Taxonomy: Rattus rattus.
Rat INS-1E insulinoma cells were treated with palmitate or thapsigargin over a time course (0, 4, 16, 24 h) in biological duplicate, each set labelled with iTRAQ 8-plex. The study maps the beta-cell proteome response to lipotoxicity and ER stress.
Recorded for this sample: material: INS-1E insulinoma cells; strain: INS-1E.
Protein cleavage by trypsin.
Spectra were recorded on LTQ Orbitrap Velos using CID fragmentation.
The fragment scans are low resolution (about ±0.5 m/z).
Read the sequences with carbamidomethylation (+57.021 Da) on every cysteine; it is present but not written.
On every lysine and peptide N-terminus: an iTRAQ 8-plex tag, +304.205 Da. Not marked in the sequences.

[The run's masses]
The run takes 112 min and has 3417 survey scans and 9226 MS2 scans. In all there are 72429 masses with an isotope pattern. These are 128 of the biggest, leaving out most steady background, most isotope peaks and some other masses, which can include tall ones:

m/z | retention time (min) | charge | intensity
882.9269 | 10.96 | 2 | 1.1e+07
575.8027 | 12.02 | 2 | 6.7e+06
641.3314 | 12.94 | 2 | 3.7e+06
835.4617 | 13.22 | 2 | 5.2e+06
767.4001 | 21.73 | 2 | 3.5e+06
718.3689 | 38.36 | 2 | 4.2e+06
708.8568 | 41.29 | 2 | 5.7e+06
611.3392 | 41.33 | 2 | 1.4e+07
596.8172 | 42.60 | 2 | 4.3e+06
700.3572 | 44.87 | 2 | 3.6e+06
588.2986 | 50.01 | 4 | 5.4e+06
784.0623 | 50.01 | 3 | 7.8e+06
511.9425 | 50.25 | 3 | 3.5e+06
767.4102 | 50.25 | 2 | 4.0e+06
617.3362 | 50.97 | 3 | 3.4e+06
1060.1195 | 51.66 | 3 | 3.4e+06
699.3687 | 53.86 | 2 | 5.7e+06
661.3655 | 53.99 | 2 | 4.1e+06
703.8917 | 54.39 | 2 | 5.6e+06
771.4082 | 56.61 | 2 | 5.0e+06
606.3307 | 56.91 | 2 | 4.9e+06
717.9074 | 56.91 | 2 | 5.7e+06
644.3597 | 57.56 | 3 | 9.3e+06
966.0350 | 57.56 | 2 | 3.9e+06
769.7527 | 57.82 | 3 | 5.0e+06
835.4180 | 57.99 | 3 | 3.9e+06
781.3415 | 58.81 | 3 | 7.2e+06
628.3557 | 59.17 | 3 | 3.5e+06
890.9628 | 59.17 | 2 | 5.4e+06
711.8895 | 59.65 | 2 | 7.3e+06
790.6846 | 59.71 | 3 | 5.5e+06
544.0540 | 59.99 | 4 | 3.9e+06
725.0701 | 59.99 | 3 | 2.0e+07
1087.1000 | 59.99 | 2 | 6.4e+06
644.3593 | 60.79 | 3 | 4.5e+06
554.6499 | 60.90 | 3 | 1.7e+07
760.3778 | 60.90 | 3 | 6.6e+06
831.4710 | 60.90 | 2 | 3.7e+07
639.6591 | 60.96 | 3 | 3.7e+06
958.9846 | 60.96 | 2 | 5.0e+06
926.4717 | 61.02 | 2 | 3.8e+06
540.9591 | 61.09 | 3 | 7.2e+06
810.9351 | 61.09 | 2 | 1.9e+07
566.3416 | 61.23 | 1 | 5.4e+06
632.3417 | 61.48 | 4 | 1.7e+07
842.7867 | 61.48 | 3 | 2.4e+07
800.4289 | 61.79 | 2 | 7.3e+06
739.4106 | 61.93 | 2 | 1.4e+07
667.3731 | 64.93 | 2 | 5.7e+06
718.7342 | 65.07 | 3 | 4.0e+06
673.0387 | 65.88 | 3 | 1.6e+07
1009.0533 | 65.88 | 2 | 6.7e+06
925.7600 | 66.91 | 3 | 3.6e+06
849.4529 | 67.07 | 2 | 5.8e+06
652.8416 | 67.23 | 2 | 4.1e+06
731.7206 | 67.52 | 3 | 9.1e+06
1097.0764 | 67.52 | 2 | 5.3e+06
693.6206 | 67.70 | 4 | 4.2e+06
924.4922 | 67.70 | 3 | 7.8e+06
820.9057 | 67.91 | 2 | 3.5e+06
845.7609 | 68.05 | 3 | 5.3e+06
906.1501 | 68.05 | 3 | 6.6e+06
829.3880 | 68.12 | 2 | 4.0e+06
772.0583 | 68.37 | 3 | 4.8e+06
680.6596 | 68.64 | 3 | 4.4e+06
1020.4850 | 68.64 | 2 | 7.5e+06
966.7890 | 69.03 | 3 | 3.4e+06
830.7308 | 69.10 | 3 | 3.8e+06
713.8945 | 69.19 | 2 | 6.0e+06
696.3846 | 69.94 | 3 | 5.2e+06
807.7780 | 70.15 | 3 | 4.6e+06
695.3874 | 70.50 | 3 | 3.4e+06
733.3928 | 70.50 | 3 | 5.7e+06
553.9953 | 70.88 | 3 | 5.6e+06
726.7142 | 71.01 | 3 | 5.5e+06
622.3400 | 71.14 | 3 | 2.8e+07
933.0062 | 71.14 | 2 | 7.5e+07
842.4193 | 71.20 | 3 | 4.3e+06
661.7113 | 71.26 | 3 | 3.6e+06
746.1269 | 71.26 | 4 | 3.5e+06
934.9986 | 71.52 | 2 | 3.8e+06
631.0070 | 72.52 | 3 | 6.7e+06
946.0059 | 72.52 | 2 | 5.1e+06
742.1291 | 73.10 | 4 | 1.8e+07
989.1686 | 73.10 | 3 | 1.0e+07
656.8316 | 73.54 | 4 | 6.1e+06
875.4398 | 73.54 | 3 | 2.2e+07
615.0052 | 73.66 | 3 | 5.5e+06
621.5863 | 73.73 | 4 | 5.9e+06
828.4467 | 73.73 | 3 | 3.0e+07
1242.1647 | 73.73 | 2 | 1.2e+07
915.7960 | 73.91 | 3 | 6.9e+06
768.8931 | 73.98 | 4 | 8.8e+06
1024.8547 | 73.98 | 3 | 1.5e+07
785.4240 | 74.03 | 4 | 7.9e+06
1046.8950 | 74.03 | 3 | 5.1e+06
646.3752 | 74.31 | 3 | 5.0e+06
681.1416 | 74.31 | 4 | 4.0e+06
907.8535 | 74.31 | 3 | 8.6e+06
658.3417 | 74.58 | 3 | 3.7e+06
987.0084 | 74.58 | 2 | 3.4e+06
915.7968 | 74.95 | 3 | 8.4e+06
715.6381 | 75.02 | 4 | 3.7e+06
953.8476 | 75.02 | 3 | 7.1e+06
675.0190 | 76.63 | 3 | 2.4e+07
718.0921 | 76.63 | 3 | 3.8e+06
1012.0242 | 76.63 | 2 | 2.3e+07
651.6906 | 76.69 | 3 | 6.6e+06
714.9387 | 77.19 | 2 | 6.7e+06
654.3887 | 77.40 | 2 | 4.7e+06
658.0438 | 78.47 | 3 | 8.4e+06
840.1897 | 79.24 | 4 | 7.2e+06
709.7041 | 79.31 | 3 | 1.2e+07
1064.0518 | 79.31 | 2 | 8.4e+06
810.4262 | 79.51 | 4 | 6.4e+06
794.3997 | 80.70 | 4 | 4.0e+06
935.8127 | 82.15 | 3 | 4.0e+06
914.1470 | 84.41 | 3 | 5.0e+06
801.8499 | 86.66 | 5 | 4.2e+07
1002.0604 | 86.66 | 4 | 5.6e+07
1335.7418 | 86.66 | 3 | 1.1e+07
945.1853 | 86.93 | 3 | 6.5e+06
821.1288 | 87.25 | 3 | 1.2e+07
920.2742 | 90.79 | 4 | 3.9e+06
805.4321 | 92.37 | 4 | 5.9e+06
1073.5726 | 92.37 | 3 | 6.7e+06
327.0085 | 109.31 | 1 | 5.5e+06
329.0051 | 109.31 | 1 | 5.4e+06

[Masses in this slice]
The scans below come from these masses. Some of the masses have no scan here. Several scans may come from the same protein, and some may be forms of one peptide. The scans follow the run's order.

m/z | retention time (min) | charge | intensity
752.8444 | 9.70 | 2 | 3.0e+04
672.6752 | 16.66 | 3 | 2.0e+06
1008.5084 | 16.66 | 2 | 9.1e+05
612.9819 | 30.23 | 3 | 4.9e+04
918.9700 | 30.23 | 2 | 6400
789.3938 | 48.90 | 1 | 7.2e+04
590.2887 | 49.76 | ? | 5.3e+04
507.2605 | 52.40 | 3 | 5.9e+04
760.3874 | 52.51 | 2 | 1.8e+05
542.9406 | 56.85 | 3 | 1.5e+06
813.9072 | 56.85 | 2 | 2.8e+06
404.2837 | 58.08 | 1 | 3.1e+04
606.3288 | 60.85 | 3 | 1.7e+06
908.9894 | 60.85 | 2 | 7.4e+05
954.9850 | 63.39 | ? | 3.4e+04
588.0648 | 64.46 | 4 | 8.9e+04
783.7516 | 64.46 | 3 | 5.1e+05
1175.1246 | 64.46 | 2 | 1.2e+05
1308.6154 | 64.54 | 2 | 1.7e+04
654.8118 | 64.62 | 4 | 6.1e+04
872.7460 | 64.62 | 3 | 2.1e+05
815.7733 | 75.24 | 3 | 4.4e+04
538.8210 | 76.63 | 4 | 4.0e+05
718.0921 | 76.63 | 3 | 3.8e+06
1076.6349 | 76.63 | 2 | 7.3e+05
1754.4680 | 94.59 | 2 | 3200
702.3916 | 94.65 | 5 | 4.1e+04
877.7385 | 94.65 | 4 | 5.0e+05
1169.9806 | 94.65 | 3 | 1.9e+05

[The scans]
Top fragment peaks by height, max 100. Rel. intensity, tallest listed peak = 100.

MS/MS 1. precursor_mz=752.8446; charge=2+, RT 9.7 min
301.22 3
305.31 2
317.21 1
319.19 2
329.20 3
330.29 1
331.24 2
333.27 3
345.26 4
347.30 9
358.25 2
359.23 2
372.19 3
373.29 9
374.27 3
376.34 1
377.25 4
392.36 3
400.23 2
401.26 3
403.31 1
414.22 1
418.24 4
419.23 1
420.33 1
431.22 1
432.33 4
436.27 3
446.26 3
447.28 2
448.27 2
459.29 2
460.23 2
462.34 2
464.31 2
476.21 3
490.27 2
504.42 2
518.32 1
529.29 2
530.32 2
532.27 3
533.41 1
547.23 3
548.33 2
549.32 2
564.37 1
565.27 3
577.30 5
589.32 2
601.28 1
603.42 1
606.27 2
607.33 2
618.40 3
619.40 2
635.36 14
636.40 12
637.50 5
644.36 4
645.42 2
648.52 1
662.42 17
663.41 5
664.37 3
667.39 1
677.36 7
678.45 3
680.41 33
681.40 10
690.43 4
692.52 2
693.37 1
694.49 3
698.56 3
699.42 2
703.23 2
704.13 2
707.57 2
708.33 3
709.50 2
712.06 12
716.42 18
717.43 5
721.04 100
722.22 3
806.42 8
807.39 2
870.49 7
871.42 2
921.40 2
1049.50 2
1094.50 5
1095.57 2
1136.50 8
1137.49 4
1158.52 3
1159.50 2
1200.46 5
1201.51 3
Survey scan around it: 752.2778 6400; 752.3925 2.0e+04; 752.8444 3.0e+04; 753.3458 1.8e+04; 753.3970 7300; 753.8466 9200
Identified fragments:
347.30,y3
462.34,y4
549.32,y5
870.49,y8
392.36,b1
635.36,b3
1158.52,b8
329.20,y3-H2O
532.27,y5-NH3
694.49,a4
533.41,y5-NH3 M+1
871.42,y8 M+1
1159.50,b8 M+1
Plausible peptides:
1. SQDSM[Oxidation]SSDTAR, probability 0.90
From: DNA replication licensing factor MCM3 (Mcm3, D3ZFP4, Rattus norvegicus)

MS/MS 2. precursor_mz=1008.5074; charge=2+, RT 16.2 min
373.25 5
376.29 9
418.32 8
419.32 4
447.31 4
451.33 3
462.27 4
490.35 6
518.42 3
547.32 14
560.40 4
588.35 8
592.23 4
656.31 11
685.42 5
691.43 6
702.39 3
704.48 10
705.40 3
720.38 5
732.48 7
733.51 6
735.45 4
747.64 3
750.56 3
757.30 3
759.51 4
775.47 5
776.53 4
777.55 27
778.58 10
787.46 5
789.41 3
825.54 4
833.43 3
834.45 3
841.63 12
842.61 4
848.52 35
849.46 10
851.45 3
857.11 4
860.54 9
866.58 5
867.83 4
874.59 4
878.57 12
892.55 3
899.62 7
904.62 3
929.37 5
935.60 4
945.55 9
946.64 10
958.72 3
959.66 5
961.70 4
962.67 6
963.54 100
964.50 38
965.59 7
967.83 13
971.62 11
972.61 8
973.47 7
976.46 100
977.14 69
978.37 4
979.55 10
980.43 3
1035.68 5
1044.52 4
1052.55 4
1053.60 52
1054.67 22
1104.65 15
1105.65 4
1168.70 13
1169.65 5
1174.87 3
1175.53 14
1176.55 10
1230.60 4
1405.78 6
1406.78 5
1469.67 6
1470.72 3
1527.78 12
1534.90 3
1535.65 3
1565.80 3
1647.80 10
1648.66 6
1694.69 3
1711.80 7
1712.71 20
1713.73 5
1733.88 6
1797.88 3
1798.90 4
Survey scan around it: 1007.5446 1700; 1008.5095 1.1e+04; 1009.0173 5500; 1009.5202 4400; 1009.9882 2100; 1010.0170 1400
Identified fragments:
451.33,y1
685.42,y3
841.63,y4
1053.60,y6
1168.70,y7
1469.67,y10
735.45,y10++
418.32,b1
547.32,b2
733.51,b4
848.52,b5
963.54,b6
1175.53,b8
1565.80,b11
1035.68,y6-H2O
945.55,b6-H2O
842.61,y4 M+1
849.46,b5 M+1
964.50,b6 M+1
1054.67,y6 M+1
1169.65,y7 M+1
1176.55,b8 M+1
1470.72,y10 M+1
Plausible peptides:
1. LEGEDDPDRSM[Oxidation]K, probability 0.99
From: Chromogranin-A (Chga, P10354, Rattus norvegicus)

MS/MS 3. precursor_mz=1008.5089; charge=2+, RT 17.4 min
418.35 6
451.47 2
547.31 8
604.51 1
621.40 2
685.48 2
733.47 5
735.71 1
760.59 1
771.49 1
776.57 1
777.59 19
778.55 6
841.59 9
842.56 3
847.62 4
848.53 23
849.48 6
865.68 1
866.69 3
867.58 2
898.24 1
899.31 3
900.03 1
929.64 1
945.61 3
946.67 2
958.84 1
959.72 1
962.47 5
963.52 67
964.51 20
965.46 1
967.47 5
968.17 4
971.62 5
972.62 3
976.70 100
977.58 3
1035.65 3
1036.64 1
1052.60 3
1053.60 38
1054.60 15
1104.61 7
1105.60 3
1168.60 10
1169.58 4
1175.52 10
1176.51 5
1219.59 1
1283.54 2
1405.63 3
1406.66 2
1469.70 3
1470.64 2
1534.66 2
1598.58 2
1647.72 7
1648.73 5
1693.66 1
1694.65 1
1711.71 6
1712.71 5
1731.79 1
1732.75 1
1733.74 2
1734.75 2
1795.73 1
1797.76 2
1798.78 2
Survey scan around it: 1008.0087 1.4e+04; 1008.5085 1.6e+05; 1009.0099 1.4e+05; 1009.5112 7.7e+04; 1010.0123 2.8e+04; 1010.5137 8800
The same precursor as scan 2. Shared peaks include scan 2's b5, b6, b8, y3, y4, y6, y7 and y10.
Identified fragments:
685.48,y3
841.59,y4
1053.60,y6
1168.60,y7
1469.70,y10
418.35,b1
547.31,b2
733.47,b4
848.53,b5
963.52,b6
1175.52,b8
1035.65,y6-H2O
945.61,b6-H2O
842.56,y4 M+1
849.48,b5 M+1
946.67,b6-H2O M+1
964.51,b6 M+1
1054.60,y6 M+1
1169.58,y7 M+1
1176.51,b8 M+1
1470.64,y10 M+1
Plausible peptides:
1. LEGEDDPDRSM[Oxidation]K, probability 0.99
From: Chromogranin-A (Chga, P10354, Rattus norvegicus)

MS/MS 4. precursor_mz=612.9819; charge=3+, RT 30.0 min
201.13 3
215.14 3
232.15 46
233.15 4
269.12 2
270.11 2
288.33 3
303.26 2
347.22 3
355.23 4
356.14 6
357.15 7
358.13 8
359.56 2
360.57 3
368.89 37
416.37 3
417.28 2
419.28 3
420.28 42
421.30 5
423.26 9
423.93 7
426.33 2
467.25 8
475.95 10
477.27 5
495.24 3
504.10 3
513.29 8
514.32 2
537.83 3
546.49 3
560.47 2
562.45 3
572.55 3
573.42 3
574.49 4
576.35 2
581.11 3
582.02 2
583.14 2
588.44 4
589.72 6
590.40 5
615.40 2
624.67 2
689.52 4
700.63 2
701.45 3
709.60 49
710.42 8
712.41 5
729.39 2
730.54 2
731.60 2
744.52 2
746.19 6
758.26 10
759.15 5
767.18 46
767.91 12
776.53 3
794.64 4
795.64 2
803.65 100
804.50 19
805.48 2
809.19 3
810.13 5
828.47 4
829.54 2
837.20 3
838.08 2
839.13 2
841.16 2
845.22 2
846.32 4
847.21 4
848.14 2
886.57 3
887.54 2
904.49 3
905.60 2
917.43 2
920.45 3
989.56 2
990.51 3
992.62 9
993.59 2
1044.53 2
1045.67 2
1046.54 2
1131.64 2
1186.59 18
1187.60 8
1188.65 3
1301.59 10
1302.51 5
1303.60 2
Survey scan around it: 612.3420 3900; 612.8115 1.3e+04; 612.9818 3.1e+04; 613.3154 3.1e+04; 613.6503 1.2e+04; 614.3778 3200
Identified fragments:
232.15,y2
347.22,y3
475.95,y4
423.26,y7++
709.60,y13++
420.28,b1
477.27,b2
689.52,b4
776.53,b5
992.62,b7
546.49,b8++
803.65,b12++
215.14,y2-NH3
562.45,a3
421.30,b1 M+1
993.59,b7 M+1
Plausible peptides:
1. N[Deamidated]GLVSSEVRNEDGR, probability 0.90
From: Transmembrane protein 106B (Tmem106b, Q6AYA5, Rattus norvegicus)

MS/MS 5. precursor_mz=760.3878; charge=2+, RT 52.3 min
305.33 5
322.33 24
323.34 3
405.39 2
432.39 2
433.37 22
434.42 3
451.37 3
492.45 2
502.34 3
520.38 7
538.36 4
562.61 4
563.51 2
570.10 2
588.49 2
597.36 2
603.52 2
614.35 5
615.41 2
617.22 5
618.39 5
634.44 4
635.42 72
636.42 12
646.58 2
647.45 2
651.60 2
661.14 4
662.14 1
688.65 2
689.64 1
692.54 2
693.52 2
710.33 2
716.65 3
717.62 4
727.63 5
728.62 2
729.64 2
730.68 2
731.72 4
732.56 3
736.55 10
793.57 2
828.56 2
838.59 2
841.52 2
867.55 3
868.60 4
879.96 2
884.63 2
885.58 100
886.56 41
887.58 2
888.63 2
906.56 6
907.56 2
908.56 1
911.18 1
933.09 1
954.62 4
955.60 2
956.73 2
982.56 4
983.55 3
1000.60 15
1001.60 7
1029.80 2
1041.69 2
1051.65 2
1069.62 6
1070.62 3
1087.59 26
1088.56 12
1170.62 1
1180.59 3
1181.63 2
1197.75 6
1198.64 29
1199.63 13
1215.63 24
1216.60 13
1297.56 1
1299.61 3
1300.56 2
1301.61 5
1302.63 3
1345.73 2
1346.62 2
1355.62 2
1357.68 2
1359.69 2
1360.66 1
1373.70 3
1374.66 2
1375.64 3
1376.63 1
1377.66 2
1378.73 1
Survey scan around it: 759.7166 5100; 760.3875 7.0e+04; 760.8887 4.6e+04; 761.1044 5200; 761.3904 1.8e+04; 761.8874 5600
Identified fragments:
322.33,y2
451.37,y3
614.35,y4
828.56,y6
885.58,y7
1000.60,y8
1087.59,y9
433.37,b1
520.38,b2
635.42,b3
692.54,b4
793.57,b5
906.56,b6
1198.64,b8
1345.73,b9
305.33,y2-NH3
867.55,y7-H2O
868.60,y7-NH3
982.56,y8-H2O
502.34,b2-H2O
888.63,b6-H2O
1180.59,b8-H2O
434.42,b1 M+1
615.41,y4 M+1
636.42,b3 M+1
886.56,y7 M+1
907.56,b6 M+1
1001.60,y8 M+1
1088.56,y9 M+1
1199.63,b8 M+1
1346.62,b9 M+1
Plausible peptides:
1. QSDGTLYEFR, probability 0.99
From: Nipsnap homolog 3A (C. elegans) (Nipsnap3b, A0A8I6G695, Rattus norvegicus)

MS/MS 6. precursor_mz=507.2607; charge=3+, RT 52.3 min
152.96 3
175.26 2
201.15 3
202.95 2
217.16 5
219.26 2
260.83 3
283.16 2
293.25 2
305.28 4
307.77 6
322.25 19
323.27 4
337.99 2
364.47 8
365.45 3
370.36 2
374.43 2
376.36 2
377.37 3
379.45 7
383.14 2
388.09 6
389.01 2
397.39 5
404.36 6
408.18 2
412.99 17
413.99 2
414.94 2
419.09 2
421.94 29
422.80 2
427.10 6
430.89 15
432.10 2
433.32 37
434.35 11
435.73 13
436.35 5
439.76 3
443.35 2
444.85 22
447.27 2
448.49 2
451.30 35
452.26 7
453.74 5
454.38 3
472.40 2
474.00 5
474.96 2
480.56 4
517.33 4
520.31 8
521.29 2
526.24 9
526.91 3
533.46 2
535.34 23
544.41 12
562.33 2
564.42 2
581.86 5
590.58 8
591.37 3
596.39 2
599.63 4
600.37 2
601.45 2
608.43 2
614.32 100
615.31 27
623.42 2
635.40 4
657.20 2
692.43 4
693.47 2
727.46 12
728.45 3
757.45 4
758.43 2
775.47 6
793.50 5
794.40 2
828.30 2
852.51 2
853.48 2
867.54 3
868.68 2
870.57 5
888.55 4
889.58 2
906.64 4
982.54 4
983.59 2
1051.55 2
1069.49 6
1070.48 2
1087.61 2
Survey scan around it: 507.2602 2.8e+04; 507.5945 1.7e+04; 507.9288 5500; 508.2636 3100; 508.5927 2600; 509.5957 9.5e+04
Same neutral mass as scan 5, in a different charge state and at about the same time. The peaks in common include scan 5's b2, b3, b4, b5, b6, y2, y3 and y4.
Identified fragments:
322.25,y2
451.30,y3
614.32,y4
727.46,y5
364.47,y5++
544.41,y9++
433.32,b1
520.31,b2
635.40,b3
692.43,b4
793.50,b5
397.39,b5++
906.64,b6
453.74,b6++
982.54,y8-H2O
775.47,b5-H2O
888.55,b6-H2O
444.85,b6-H2O++
1051.55,b7-H2O
526.24,b7-H2O++
535.34,b7++ or y9-H2O++
434.35,b1 M+1
452.26,y3 M+1
521.29,b2 M+1
615.31,y4 M+1
693.47,b4 M+1
728.45,y5 M+1
794.40,b5 M+1
889.58,b6-H2O M+1
983.59,y8-H2O M+1
Plausible peptides:
1. QSDGTLYEFR, probability 0.99
From: Nipsnap homolog 3A (C. elegans) (Nipsnap3b, A0A8I6G695, Rattus norvegicus)

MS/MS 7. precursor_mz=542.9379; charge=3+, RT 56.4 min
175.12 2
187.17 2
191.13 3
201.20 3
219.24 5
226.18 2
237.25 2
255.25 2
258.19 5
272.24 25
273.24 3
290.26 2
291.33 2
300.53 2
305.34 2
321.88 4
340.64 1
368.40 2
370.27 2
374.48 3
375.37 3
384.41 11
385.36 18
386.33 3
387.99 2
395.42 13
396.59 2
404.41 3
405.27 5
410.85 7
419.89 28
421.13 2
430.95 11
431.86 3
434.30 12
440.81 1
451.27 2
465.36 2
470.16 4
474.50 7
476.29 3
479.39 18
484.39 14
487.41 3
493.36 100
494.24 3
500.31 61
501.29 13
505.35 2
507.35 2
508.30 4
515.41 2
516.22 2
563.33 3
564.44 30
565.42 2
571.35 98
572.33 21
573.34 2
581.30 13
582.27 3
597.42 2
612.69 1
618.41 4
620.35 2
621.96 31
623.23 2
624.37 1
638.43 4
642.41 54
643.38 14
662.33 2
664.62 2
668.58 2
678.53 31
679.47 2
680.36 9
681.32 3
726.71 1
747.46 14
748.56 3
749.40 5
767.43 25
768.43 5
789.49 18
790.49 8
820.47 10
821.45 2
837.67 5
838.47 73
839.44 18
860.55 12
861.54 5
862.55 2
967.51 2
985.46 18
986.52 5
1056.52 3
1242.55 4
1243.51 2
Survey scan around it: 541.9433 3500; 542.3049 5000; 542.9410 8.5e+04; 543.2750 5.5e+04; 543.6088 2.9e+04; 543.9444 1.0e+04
Identified fragments:
175.12,y1
272.24,y2
385.36,y3
500.31,y4
571.35,y5
642.41,y6
321.88,y6++
789.49,y7
395.42,y7++
860.55,y8
430.95,y8++
597.42,y11++
434.30,b1
581.30,b2
638.43,b3
767.43,b4
384.41,b4++
838.47,b5
419.89,b5++
985.46,b6
493.36,b6++
1056.52,b7
564.44,b8++
1242.55,b9
621.96,b9++
678.53,b10++
563.33,b2-H2O
749.40,b4-H2O
820.47,b5-H2O
484.39,b6-H2O++
501.29,y4 M+1
572.33,y5 M+1
582.27,b2 M+1
643.38,y6 M+1
768.43,b4 M+1
790.49,y7 M+1
821.45,b5-H2O M+1
839.44,b5 M+1
861.54,y8 M+1
986.52,b6 M+1
1243.51,b9 M+1
Plausible peptides:
1. EM[Oxidation]GEAFAADIPR, probability 0.99
From: AP-2 complex subunit alpha (Ap2a1, A6JAU3, Rattus norvegicus)

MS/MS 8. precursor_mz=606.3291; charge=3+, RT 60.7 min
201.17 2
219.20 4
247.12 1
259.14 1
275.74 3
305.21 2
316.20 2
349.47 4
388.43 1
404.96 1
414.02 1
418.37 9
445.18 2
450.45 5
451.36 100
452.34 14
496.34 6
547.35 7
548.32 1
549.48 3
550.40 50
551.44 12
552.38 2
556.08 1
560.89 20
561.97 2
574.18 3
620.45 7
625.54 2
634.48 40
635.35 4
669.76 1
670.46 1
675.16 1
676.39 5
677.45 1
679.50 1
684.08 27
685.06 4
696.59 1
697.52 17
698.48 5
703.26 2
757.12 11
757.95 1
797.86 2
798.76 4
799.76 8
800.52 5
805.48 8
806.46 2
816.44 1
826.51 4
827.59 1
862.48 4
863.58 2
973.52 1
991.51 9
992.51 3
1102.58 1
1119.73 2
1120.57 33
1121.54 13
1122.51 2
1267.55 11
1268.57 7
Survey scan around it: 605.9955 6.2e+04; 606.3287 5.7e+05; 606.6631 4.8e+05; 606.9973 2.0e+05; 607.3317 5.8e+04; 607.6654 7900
Identified fragments:
451.36,y1
550.40,y2
275.74,y2++
697.52,y3
349.47,y3++
826.51,y4
418.37,b1
547.35,b2
676.39,b3
805.48,b4
862.48,b5
991.51,b6
496.34,b6++
1120.57,b7
560.89,b7++
1267.55,b8
634.48,b8++
684.08,b9++
452.34,y1 M+1
548.32,b2 M+1
551.44,y2 M+1
677.45,b3 M+1
698.48,y3 M+1
806.46,b4 M+1
827.59,y4 M+1
863.58,b5 M+1
992.51,b6 M+1
1121.54,b7 M+1
1268.57,b8 M+1
Plausible peptides:
1. LEEEGEEFVK, probability 0.99
From: Sterol carrier protein 2 (Scp2, P11915, Rattus norvegicus)

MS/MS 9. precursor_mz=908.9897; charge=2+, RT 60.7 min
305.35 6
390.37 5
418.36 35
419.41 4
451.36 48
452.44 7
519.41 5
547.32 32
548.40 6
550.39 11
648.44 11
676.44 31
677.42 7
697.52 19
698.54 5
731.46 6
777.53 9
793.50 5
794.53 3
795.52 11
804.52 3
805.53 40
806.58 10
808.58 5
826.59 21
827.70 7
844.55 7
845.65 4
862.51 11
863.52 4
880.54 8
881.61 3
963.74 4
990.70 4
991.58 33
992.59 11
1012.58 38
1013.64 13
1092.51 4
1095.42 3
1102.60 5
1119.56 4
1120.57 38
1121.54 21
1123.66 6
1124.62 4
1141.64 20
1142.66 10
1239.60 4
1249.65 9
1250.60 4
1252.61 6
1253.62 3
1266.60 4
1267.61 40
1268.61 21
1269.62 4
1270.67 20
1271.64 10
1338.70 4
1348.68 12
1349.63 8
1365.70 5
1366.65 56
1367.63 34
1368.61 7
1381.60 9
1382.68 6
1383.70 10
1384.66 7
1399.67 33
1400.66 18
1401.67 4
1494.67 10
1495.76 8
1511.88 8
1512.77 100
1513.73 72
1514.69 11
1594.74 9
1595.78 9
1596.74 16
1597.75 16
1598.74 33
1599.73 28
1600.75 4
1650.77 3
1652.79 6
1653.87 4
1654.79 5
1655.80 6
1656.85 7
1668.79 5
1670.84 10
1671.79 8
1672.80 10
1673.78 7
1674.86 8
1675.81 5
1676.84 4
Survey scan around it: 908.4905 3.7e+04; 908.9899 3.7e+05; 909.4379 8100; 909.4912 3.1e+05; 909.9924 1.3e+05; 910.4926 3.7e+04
Same neutral mass as scan 8, in a different charge state and at about the same time. The peaks in common include scan 8's b5, b6, b7, b8, y1, y2, y3 and y4.
Identified fragments:
451.36,y1
550.39,y2
697.52,y3
826.59,y4
1012.58,y6
1141.64,y7
1270.67,y8
1399.67,y9
418.36,b1
547.32,b2
676.44,b3
805.53,b4
862.51,b5
991.58,b6
1120.57,b7
1267.61,b8
1366.65,b9
808.58,y4-H2O
1123.66,y7-H2O
1252.61,y8-H2O
844.55,b5-H2O
1102.60,b7-H2O
1249.65,b8-H2O
1348.68,b9-H2O
390.37,a1
519.41,a2
648.44,a3
777.53,a4
1239.60,a8
1338.70,a9
419.41,b1 M+1
452.44,y1 M+1
548.40,b2 M+1
677.42,b3 M+1
698.54,y3 M+1
806.58,b4 M+1
827.70,y4 M+1
845.65,b5-H2O M+1
863.52,b5 M+1
992.59,b6 M+1
1013.64,y6 M+1
1121.54,b7 M+1
1142.66,y7 M+1
1250.60,b8-H2O M+1
1268.61,b8 M+1
1271.64,y8 M+1
1349.63,b9-H2O M+1
1367.63,b9 M+1
1400.66,y9 M+1
Plausible peptides:
1. LEEEGEEFVK, probability 0.99
From: Sterol carrier protein 2 (Scp2, P11915, Rattus norvegicus)

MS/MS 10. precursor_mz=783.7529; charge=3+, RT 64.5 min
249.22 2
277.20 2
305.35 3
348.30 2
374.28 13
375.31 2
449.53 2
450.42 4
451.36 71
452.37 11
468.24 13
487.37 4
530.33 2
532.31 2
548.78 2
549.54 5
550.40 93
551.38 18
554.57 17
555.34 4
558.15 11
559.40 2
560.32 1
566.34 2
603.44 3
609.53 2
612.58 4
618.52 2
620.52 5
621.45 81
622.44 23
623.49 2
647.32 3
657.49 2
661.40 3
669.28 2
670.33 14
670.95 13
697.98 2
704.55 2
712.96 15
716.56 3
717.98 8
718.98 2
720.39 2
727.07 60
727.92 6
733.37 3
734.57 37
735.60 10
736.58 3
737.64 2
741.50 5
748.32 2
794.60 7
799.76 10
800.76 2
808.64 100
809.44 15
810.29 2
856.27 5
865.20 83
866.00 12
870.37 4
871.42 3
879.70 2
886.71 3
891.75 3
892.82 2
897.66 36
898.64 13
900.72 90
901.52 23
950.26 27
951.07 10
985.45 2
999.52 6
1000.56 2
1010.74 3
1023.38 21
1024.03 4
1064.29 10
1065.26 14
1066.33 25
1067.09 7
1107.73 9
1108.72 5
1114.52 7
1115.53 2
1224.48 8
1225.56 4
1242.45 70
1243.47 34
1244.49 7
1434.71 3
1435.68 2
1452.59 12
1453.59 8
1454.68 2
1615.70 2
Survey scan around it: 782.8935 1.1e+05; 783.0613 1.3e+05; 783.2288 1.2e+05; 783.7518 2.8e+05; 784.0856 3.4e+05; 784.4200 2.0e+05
Identified fragments:
451.36,y1
550.40,y2
621.45,y3
734.57,y4
897.66,y5
1010.74,y6
1107.73,y7
554.57,y7++
468.24,b1
555.34,b2
741.50,b4
870.37,b5
999.52,b6
1114.52,b7
558.15,b7++
1242.45,b8
670.33,b9++
1452.59,b10
727.07,b10++
1615.70,b11
808.64,b11++
865.20,b12++
900.72,b13++
950.26,b14++
603.44,y3-H2O
716.56,y4-H2O
1224.48,b8-H2O
661.40,b9-H2O++
1434.71,b10-H2O
717.98,b10-H2O++
452.37,y1 M+1
551.38,y2 M+1
622.44,y3 M+1
735.60,y4 M+1
871.42,b5 M+1
898.64,y5 M+1
1000.56,b6 M+1
1108.72,y7 M+1
1115.53,b7 M+1
1243.47,b8 M+1
1453.59,b10 M+1
Plausible peptides:
1. YSGEEEDQPIYLAVK, probability 0.99
From: Neudesin (Nenf, Q6IUR5, Rattus norvegicus)

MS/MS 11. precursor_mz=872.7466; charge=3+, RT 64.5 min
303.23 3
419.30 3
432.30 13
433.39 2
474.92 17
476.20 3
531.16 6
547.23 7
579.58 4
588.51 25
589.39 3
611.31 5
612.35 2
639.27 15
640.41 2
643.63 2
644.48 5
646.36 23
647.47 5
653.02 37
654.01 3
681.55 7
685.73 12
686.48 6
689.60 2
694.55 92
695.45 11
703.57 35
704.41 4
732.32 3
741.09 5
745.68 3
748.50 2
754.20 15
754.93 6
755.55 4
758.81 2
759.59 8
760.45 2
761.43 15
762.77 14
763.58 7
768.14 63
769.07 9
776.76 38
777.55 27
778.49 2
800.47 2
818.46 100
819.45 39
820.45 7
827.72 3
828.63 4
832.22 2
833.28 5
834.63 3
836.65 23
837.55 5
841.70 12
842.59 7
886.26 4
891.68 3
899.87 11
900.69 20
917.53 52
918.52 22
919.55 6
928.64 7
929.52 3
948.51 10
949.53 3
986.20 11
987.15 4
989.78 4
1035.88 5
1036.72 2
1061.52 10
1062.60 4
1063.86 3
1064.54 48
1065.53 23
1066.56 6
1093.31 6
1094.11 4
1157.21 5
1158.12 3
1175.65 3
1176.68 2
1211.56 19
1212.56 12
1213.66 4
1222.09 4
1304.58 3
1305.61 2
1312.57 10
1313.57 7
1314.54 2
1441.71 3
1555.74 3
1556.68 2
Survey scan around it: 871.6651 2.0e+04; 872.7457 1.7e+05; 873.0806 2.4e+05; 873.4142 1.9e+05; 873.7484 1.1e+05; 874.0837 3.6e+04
Identified fragments:
303.23,y3
432.30,y4
547.23,y5
646.36,y6
761.43,y7
818.46,y8
917.53,y9
1064.54,y10
1211.56,y11
1312.57,y12
1441.71,y13
1555.74,y14
419.30,b1
639.27,b3
948.51,b6
474.92,b6++
1061.52,b7
1175.65,b8
588.51,b8++
653.02,b9++
703.57,b10++
776.76,b11++
899.87,b13++
928.64,b14++
986.20,b15++
800.47,y8-H2O
694.55,b10-H2O++
768.14,b11-H2O++
841.70,b12-H2O++
748.50,a4
433.39,y4 M+1
640.41,b3 M+1
647.47,y6 M+1
819.45,y8 M+1
918.52,y9 M+1
949.53,b6 M+1
1062.60,b7 M+1
1065.53,y10 M+1
1176.68,b8 M+1
1212.56,y11 M+1
1313.57,y12 M+1
1556.68,y14 M+1
Plausible peptides:
1. NGYHGDLNETFFVGDVDEGAR, probability 0.99
From: Methionine aminopeptidase (Metap1, D3ZE72, Rattus norvegicus)

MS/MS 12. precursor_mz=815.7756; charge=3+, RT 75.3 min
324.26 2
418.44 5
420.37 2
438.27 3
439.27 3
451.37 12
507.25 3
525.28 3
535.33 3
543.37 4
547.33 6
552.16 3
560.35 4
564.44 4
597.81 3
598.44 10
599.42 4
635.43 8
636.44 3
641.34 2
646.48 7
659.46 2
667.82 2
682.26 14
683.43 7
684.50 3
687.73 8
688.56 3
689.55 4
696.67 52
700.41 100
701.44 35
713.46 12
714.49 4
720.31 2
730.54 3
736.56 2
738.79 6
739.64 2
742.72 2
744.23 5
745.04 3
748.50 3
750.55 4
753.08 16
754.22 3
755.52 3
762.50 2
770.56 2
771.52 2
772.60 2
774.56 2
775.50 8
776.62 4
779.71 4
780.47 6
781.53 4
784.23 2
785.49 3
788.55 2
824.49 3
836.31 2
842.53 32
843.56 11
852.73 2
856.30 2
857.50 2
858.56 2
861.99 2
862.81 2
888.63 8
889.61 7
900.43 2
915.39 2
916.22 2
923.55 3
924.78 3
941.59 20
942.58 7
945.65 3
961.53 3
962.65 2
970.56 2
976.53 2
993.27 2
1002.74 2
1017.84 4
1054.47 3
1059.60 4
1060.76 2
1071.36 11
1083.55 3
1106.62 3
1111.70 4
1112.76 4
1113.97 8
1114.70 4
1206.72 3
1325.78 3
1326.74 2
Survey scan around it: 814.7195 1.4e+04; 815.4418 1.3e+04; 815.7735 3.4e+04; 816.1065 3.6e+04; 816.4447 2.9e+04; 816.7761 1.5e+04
Identified fragments:
451.37,y1
598.44,y2
713.46,y3
842.53,y4
941.59,y5
1111.70,y7
418.44,b1
547.33,b2
646.48,b3
775.50,b4
888.63,b5
945.65,b6
1059.60,b7
1206.72,b8
696.67,b10++
753.08,b11++
824.49,y4-H2O
923.55,y5-H2O
599.42,y2 M+1
714.49,y3 M+1
776.62,b4 M+1
843.56,y4 M+1
942.58,y5 M+1
1060.76,b7 M+1
Plausible peptides:
1. LEVELGNM[Oxidation]QGLVEDFK, probability 0.99
From: Keratin, type II cytoskeletal 8 (Krt8, Q10758, Rattus norvegicus) (or a close relative)

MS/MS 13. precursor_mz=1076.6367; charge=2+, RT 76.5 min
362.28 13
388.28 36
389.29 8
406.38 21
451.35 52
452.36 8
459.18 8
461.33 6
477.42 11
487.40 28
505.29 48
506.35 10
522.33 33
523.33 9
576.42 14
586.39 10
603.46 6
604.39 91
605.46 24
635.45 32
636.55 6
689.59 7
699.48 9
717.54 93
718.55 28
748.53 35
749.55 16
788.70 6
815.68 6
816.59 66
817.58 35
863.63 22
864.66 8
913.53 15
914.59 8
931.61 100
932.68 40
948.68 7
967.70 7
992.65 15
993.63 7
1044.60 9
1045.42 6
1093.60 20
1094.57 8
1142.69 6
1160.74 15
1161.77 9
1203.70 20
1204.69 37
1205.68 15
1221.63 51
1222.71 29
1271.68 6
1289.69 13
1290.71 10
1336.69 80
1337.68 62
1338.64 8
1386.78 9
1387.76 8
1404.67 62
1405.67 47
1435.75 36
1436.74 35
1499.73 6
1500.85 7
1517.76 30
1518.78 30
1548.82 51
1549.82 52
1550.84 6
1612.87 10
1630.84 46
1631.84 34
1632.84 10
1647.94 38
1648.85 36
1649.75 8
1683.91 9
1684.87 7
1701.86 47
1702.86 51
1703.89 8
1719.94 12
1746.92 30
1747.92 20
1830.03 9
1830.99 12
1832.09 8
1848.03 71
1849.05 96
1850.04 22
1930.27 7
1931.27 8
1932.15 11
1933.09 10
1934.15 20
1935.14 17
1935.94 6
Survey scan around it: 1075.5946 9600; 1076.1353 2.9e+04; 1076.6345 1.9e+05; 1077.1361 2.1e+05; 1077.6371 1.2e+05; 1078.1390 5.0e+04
Identified fragments:
451.35,y1
522.33,y2
635.45,y3
748.53,y4
863.63,y5
992.65,y6
1093.60,y7
1221.63,y8
1336.69,y9
1435.75,y10
1548.82,y11
1647.94,y12
1746.92,y13
406.38,b1
505.29,b2
604.39,b3
717.54,b4
816.59,b5
931.61,b6
1160.74,b8
1289.69,b9
1404.67,b10
1517.76,b11
1630.84,b12
1701.86,b13
1203.70,y8-H2O
487.40,b2-H2O
586.39,b3-H2O
699.48,b4-H2O
913.53,b6-H2O
1142.69,b8-H2O
1271.68,b9-H2O
1386.78,b10-H2O
1499.73,b11-H2O
1500.85,b11-NH3
1612.87,b12-H2O
1683.91,b13-H2O
477.42,a2
576.42,a3
689.59,a4
452.36,y1 M+1
506.35,b2 M+1
523.33,y2 M+1
605.46,b3 M+1
636.55,y3 M+1
749.55,y4 M+1
817.58,b5 M+1
864.66,y5 M+1
914.59,b6-H2O M+1
932.68,b6 M+1
993.63,y6 M+1
1094.57,y7 M+1
1161.77,b8 M+1
1222.71,y8 M+1
1290.71,b9 M+1
1337.68,y9 M+1
1405.67,b10 M+1
1436.74,y10 M+1
1518.78,b11 M+1
1549.82,y11 M+1
1631.84,b12 M+1
1648.85,y12 M+1
1702.86,b13 M+1
1747.92,y13 M+1
Plausible peptides:
1. TVVLVDQTEDILAK, probability 0.99
From: Hydroxyacyl-coenzyme A dehydrogenase, mitochondrial (Hadh, Q9WVK7, Rattus norvegicus)

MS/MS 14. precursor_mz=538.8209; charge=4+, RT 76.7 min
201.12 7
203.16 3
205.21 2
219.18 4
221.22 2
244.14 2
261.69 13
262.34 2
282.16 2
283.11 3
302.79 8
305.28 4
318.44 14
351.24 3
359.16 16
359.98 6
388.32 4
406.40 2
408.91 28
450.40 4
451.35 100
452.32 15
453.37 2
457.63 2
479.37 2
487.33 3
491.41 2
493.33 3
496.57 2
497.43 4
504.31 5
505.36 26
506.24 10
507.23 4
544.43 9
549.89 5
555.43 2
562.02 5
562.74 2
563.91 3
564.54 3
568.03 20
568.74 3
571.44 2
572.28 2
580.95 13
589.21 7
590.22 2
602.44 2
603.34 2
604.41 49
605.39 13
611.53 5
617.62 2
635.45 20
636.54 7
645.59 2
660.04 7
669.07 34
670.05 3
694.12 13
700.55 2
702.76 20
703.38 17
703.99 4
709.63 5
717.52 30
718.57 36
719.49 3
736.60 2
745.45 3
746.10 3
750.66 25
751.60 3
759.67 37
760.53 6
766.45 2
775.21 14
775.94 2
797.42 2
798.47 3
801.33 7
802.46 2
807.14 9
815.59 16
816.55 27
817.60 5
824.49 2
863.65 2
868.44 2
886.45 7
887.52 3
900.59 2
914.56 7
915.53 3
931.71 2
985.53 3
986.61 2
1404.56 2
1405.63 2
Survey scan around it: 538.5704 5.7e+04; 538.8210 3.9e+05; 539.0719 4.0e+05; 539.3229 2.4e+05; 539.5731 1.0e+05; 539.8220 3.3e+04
The same neutral mass as scan 13, at another charge and at about the same time. Recurring here: that scan's b1, b2, b3, b4, b5, y1, y3 and y5.
Identified fragments:
451.35,y1
261.69,y2++
635.45,y3
318.44,y3++
863.65,y5
611.53,y8++
669.07,y9++
718.57,y10++
775.21,y11++
406.40,b1
505.36,b2
604.41,b3
717.52,b4
359.16,b4++
816.55,b5
408.91,b5++
580.95,b8++
702.76,b10++
759.67,b11++
504.31,y2-H2O
815.59,y12-H2O++
487.33,b2-H2O
694.12,b10-H2O++
750.66,b11-H2O++
807.14,b12-H2O++
452.32,y1 M+1
506.24,b2 M+1
605.39,b3 M+1
636.54,y3 M+1
817.60,b5 M+1
Plausible peptides:
1. TVVLVDQTEDILAK, probability 0.99
From: Hydroxyacyl-coenzyme A dehydrogenase, mitochondrial (Hadh, Q9WVK7, Rattus norvegicus)

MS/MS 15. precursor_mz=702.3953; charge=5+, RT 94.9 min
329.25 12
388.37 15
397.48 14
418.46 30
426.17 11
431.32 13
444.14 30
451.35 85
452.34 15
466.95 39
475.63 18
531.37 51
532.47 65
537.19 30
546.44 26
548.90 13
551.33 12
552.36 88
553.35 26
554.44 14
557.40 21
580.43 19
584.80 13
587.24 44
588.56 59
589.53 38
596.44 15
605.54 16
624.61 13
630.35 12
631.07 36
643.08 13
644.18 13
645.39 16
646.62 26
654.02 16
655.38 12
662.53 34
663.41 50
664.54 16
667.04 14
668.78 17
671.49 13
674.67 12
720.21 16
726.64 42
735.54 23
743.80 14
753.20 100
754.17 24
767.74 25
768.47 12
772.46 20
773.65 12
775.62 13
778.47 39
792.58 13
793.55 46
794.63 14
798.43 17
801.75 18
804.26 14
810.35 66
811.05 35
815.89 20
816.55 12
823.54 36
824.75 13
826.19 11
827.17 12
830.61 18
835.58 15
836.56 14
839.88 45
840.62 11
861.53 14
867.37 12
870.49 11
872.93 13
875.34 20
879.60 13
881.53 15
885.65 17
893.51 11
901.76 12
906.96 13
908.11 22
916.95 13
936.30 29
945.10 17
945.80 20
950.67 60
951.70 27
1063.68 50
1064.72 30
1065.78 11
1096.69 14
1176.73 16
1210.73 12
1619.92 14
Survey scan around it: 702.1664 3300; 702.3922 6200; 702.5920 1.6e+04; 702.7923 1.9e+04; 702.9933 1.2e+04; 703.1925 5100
Identified fragments:
451.35,y1
552.36,y2
793.55,y4
397.48,y4++
546.44,y8++
726.64,y11++
945.10,y15++
418.46,b1
531.37,b2
588.56,b3
735.54,b4
792.58,b5
879.60,b6
950.67,b7
1063.68,b8
532.47,b8++
1176.73,b9
1619.92,b13
663.41,y3-NH3
861.53,b6-H2O
452.34,y1 M+1
553.35,y2 M+1
664.54,y3-NH3 M+1
794.63,y4 M+1
951.70,b7 M+1
1064.72,b8 M+1
Plausible peptides:
1. LLGFGSALLDNVDPNPENFVGAGIIQTK, probability 0.90
From: AP-2 complex subunit alpha (Ap2a1, A6JAU3, Rattus norvegicus)

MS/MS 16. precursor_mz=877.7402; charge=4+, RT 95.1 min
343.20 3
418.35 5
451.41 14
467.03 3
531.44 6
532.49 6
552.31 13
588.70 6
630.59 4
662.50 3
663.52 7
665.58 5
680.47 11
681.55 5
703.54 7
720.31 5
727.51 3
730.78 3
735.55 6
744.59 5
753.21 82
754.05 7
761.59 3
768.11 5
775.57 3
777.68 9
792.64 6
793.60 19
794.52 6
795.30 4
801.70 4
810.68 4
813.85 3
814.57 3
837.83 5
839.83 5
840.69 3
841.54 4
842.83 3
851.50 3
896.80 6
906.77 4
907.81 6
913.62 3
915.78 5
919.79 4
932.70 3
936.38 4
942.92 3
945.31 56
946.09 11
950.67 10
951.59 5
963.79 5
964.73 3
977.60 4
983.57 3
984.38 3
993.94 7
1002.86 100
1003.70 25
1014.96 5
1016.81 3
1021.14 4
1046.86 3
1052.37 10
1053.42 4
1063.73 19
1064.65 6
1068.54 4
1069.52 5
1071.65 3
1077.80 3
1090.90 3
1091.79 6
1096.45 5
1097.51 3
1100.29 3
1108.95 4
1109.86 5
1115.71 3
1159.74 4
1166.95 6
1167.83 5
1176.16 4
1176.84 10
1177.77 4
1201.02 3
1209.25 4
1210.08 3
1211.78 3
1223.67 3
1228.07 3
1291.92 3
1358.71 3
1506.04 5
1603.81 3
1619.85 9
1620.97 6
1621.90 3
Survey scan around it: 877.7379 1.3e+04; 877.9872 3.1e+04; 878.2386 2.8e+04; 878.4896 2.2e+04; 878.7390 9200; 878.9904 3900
Same neutral mass as scan 15, in a different charge state and at about the same time. The peaks in common include that scan's b7, b8, b9, b13, y1, y2, y4 and y15++.
Identified fragments:
451.41,y1
552.31,y2
680.47,y3
793.60,y4
906.77,y5
963.79,y6
1091.79,y8
945.31,y15++
1002.86,y16++
1052.37,y17++
418.35,b1
531.44,b2
735.55,b4
792.64,b5
950.67,b7
1063.73,b8
1176.84,b9
1291.92,b10
753.21,b12++
1619.85,b13
1209.25,b20++
662.50,y3-H2O
663.52,y3-NH3
681.55,y3 M+1
794.52,y4 M+1
951.59,b7 M+1
1064.65,b8 M+1
1177.77,b9 M+1
1620.97,b13 M+1
Plausible peptides:
1. LLGFGSALLDNVDPNPENFVGAGIIQTK, probability 0.99
From: AP-2 complex subunit alpha (Ap2a1, A6JAU3, Rattus norvegicus)

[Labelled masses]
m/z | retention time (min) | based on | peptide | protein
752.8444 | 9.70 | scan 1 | SQDSM[Oxidation]SSDTAR | Mcm3
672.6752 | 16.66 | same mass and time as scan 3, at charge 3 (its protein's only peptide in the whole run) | LEGEDDPDRSM[Oxidation]K | Chga (rests on one peptide)
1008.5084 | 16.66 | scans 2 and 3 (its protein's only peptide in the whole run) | LEGEDDPDRSM[Oxidation]K | Chga (rests on one peptide)
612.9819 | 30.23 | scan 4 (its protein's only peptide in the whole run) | N[Deamidated]GLVSSEVRNEDGR | Tmem106b (rests on one peptide)
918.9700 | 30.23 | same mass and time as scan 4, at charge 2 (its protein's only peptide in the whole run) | N[Deamidated]GLVSSEVRNEDGR | Tmem106b (rests on one peptide)
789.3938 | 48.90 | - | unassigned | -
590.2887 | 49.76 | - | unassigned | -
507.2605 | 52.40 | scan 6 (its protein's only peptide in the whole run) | QSDGTLYEFR | Nipsnap3b (rests on one peptide)
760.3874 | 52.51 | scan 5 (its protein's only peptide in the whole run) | QSDGTLYEFR | Nipsnap3b (rests on one peptide)
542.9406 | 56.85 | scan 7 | EM[Oxidation]GEAFAADIPR | Ap2a1
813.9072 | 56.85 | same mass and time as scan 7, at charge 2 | EM[Oxidation]GEAFAADIPR | Ap2a1
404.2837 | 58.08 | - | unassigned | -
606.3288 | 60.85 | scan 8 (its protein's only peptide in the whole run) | LEEEGEEFVK | Scp2 (rests on one peptide)
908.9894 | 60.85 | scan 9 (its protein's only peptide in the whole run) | LEEEGEEFVK | Scp2 (rests on one peptide)
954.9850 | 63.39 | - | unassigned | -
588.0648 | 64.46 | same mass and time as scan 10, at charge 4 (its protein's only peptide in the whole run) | YSGEEEDQPIYLAVK | Nenf (rests on one peptide)
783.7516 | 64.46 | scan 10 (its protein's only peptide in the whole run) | YSGEEEDQPIYLAVK | Nenf (rests on one peptide)
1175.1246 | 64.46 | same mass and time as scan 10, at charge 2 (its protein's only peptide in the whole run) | YSGEEEDQPIYLAVK | Nenf (rests on one peptide)
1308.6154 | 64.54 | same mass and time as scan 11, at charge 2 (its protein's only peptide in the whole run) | NGYHGDLNETFFVGDVDEGAR | Metap1 (rests on one peptide)
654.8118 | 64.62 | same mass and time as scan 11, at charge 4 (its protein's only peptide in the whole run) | NGYHGDLNETFFVGDVDEGAR | Metap1 (rests on one peptide)
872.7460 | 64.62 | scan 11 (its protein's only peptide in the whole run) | NGYHGDLNETFFVGDVDEGAR | Metap1 (rests on one peptide)
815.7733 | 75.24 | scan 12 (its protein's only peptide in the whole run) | LEVELGNM[Oxidation]QGLVEDFK | Krt8 (or a close relative) (rests on one peptide)
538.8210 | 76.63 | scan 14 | TVVLVDQTEDILAK | Hadh
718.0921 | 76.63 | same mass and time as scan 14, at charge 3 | TVVLVDQTEDILAK | Hadh
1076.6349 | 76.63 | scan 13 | TVVLVDQTEDILAK | Hadh
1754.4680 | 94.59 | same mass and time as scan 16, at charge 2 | LLGFGSALLDNVDPNPENFVGAGIIQTK | Ap2a1
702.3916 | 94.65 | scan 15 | LLGFGSALLDNVDPNPENFVGAGIIQTK | Ap2a1
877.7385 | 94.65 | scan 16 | LLGFGSALLDNVDPNPENFVGAGIIQTK | Ap2a1
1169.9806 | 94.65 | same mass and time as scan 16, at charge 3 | LLGFGSALLDNVDPNPENFVGAGIIQTK | Ap2a1

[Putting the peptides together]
- Scans 7, 15 and 16: 2 peptides of AP-2 complex subunit alpha (Ap2a1, A6JAU3, Rattus norvegicus). These scans cover residues 142-153 and 908-935 of its 977 residues.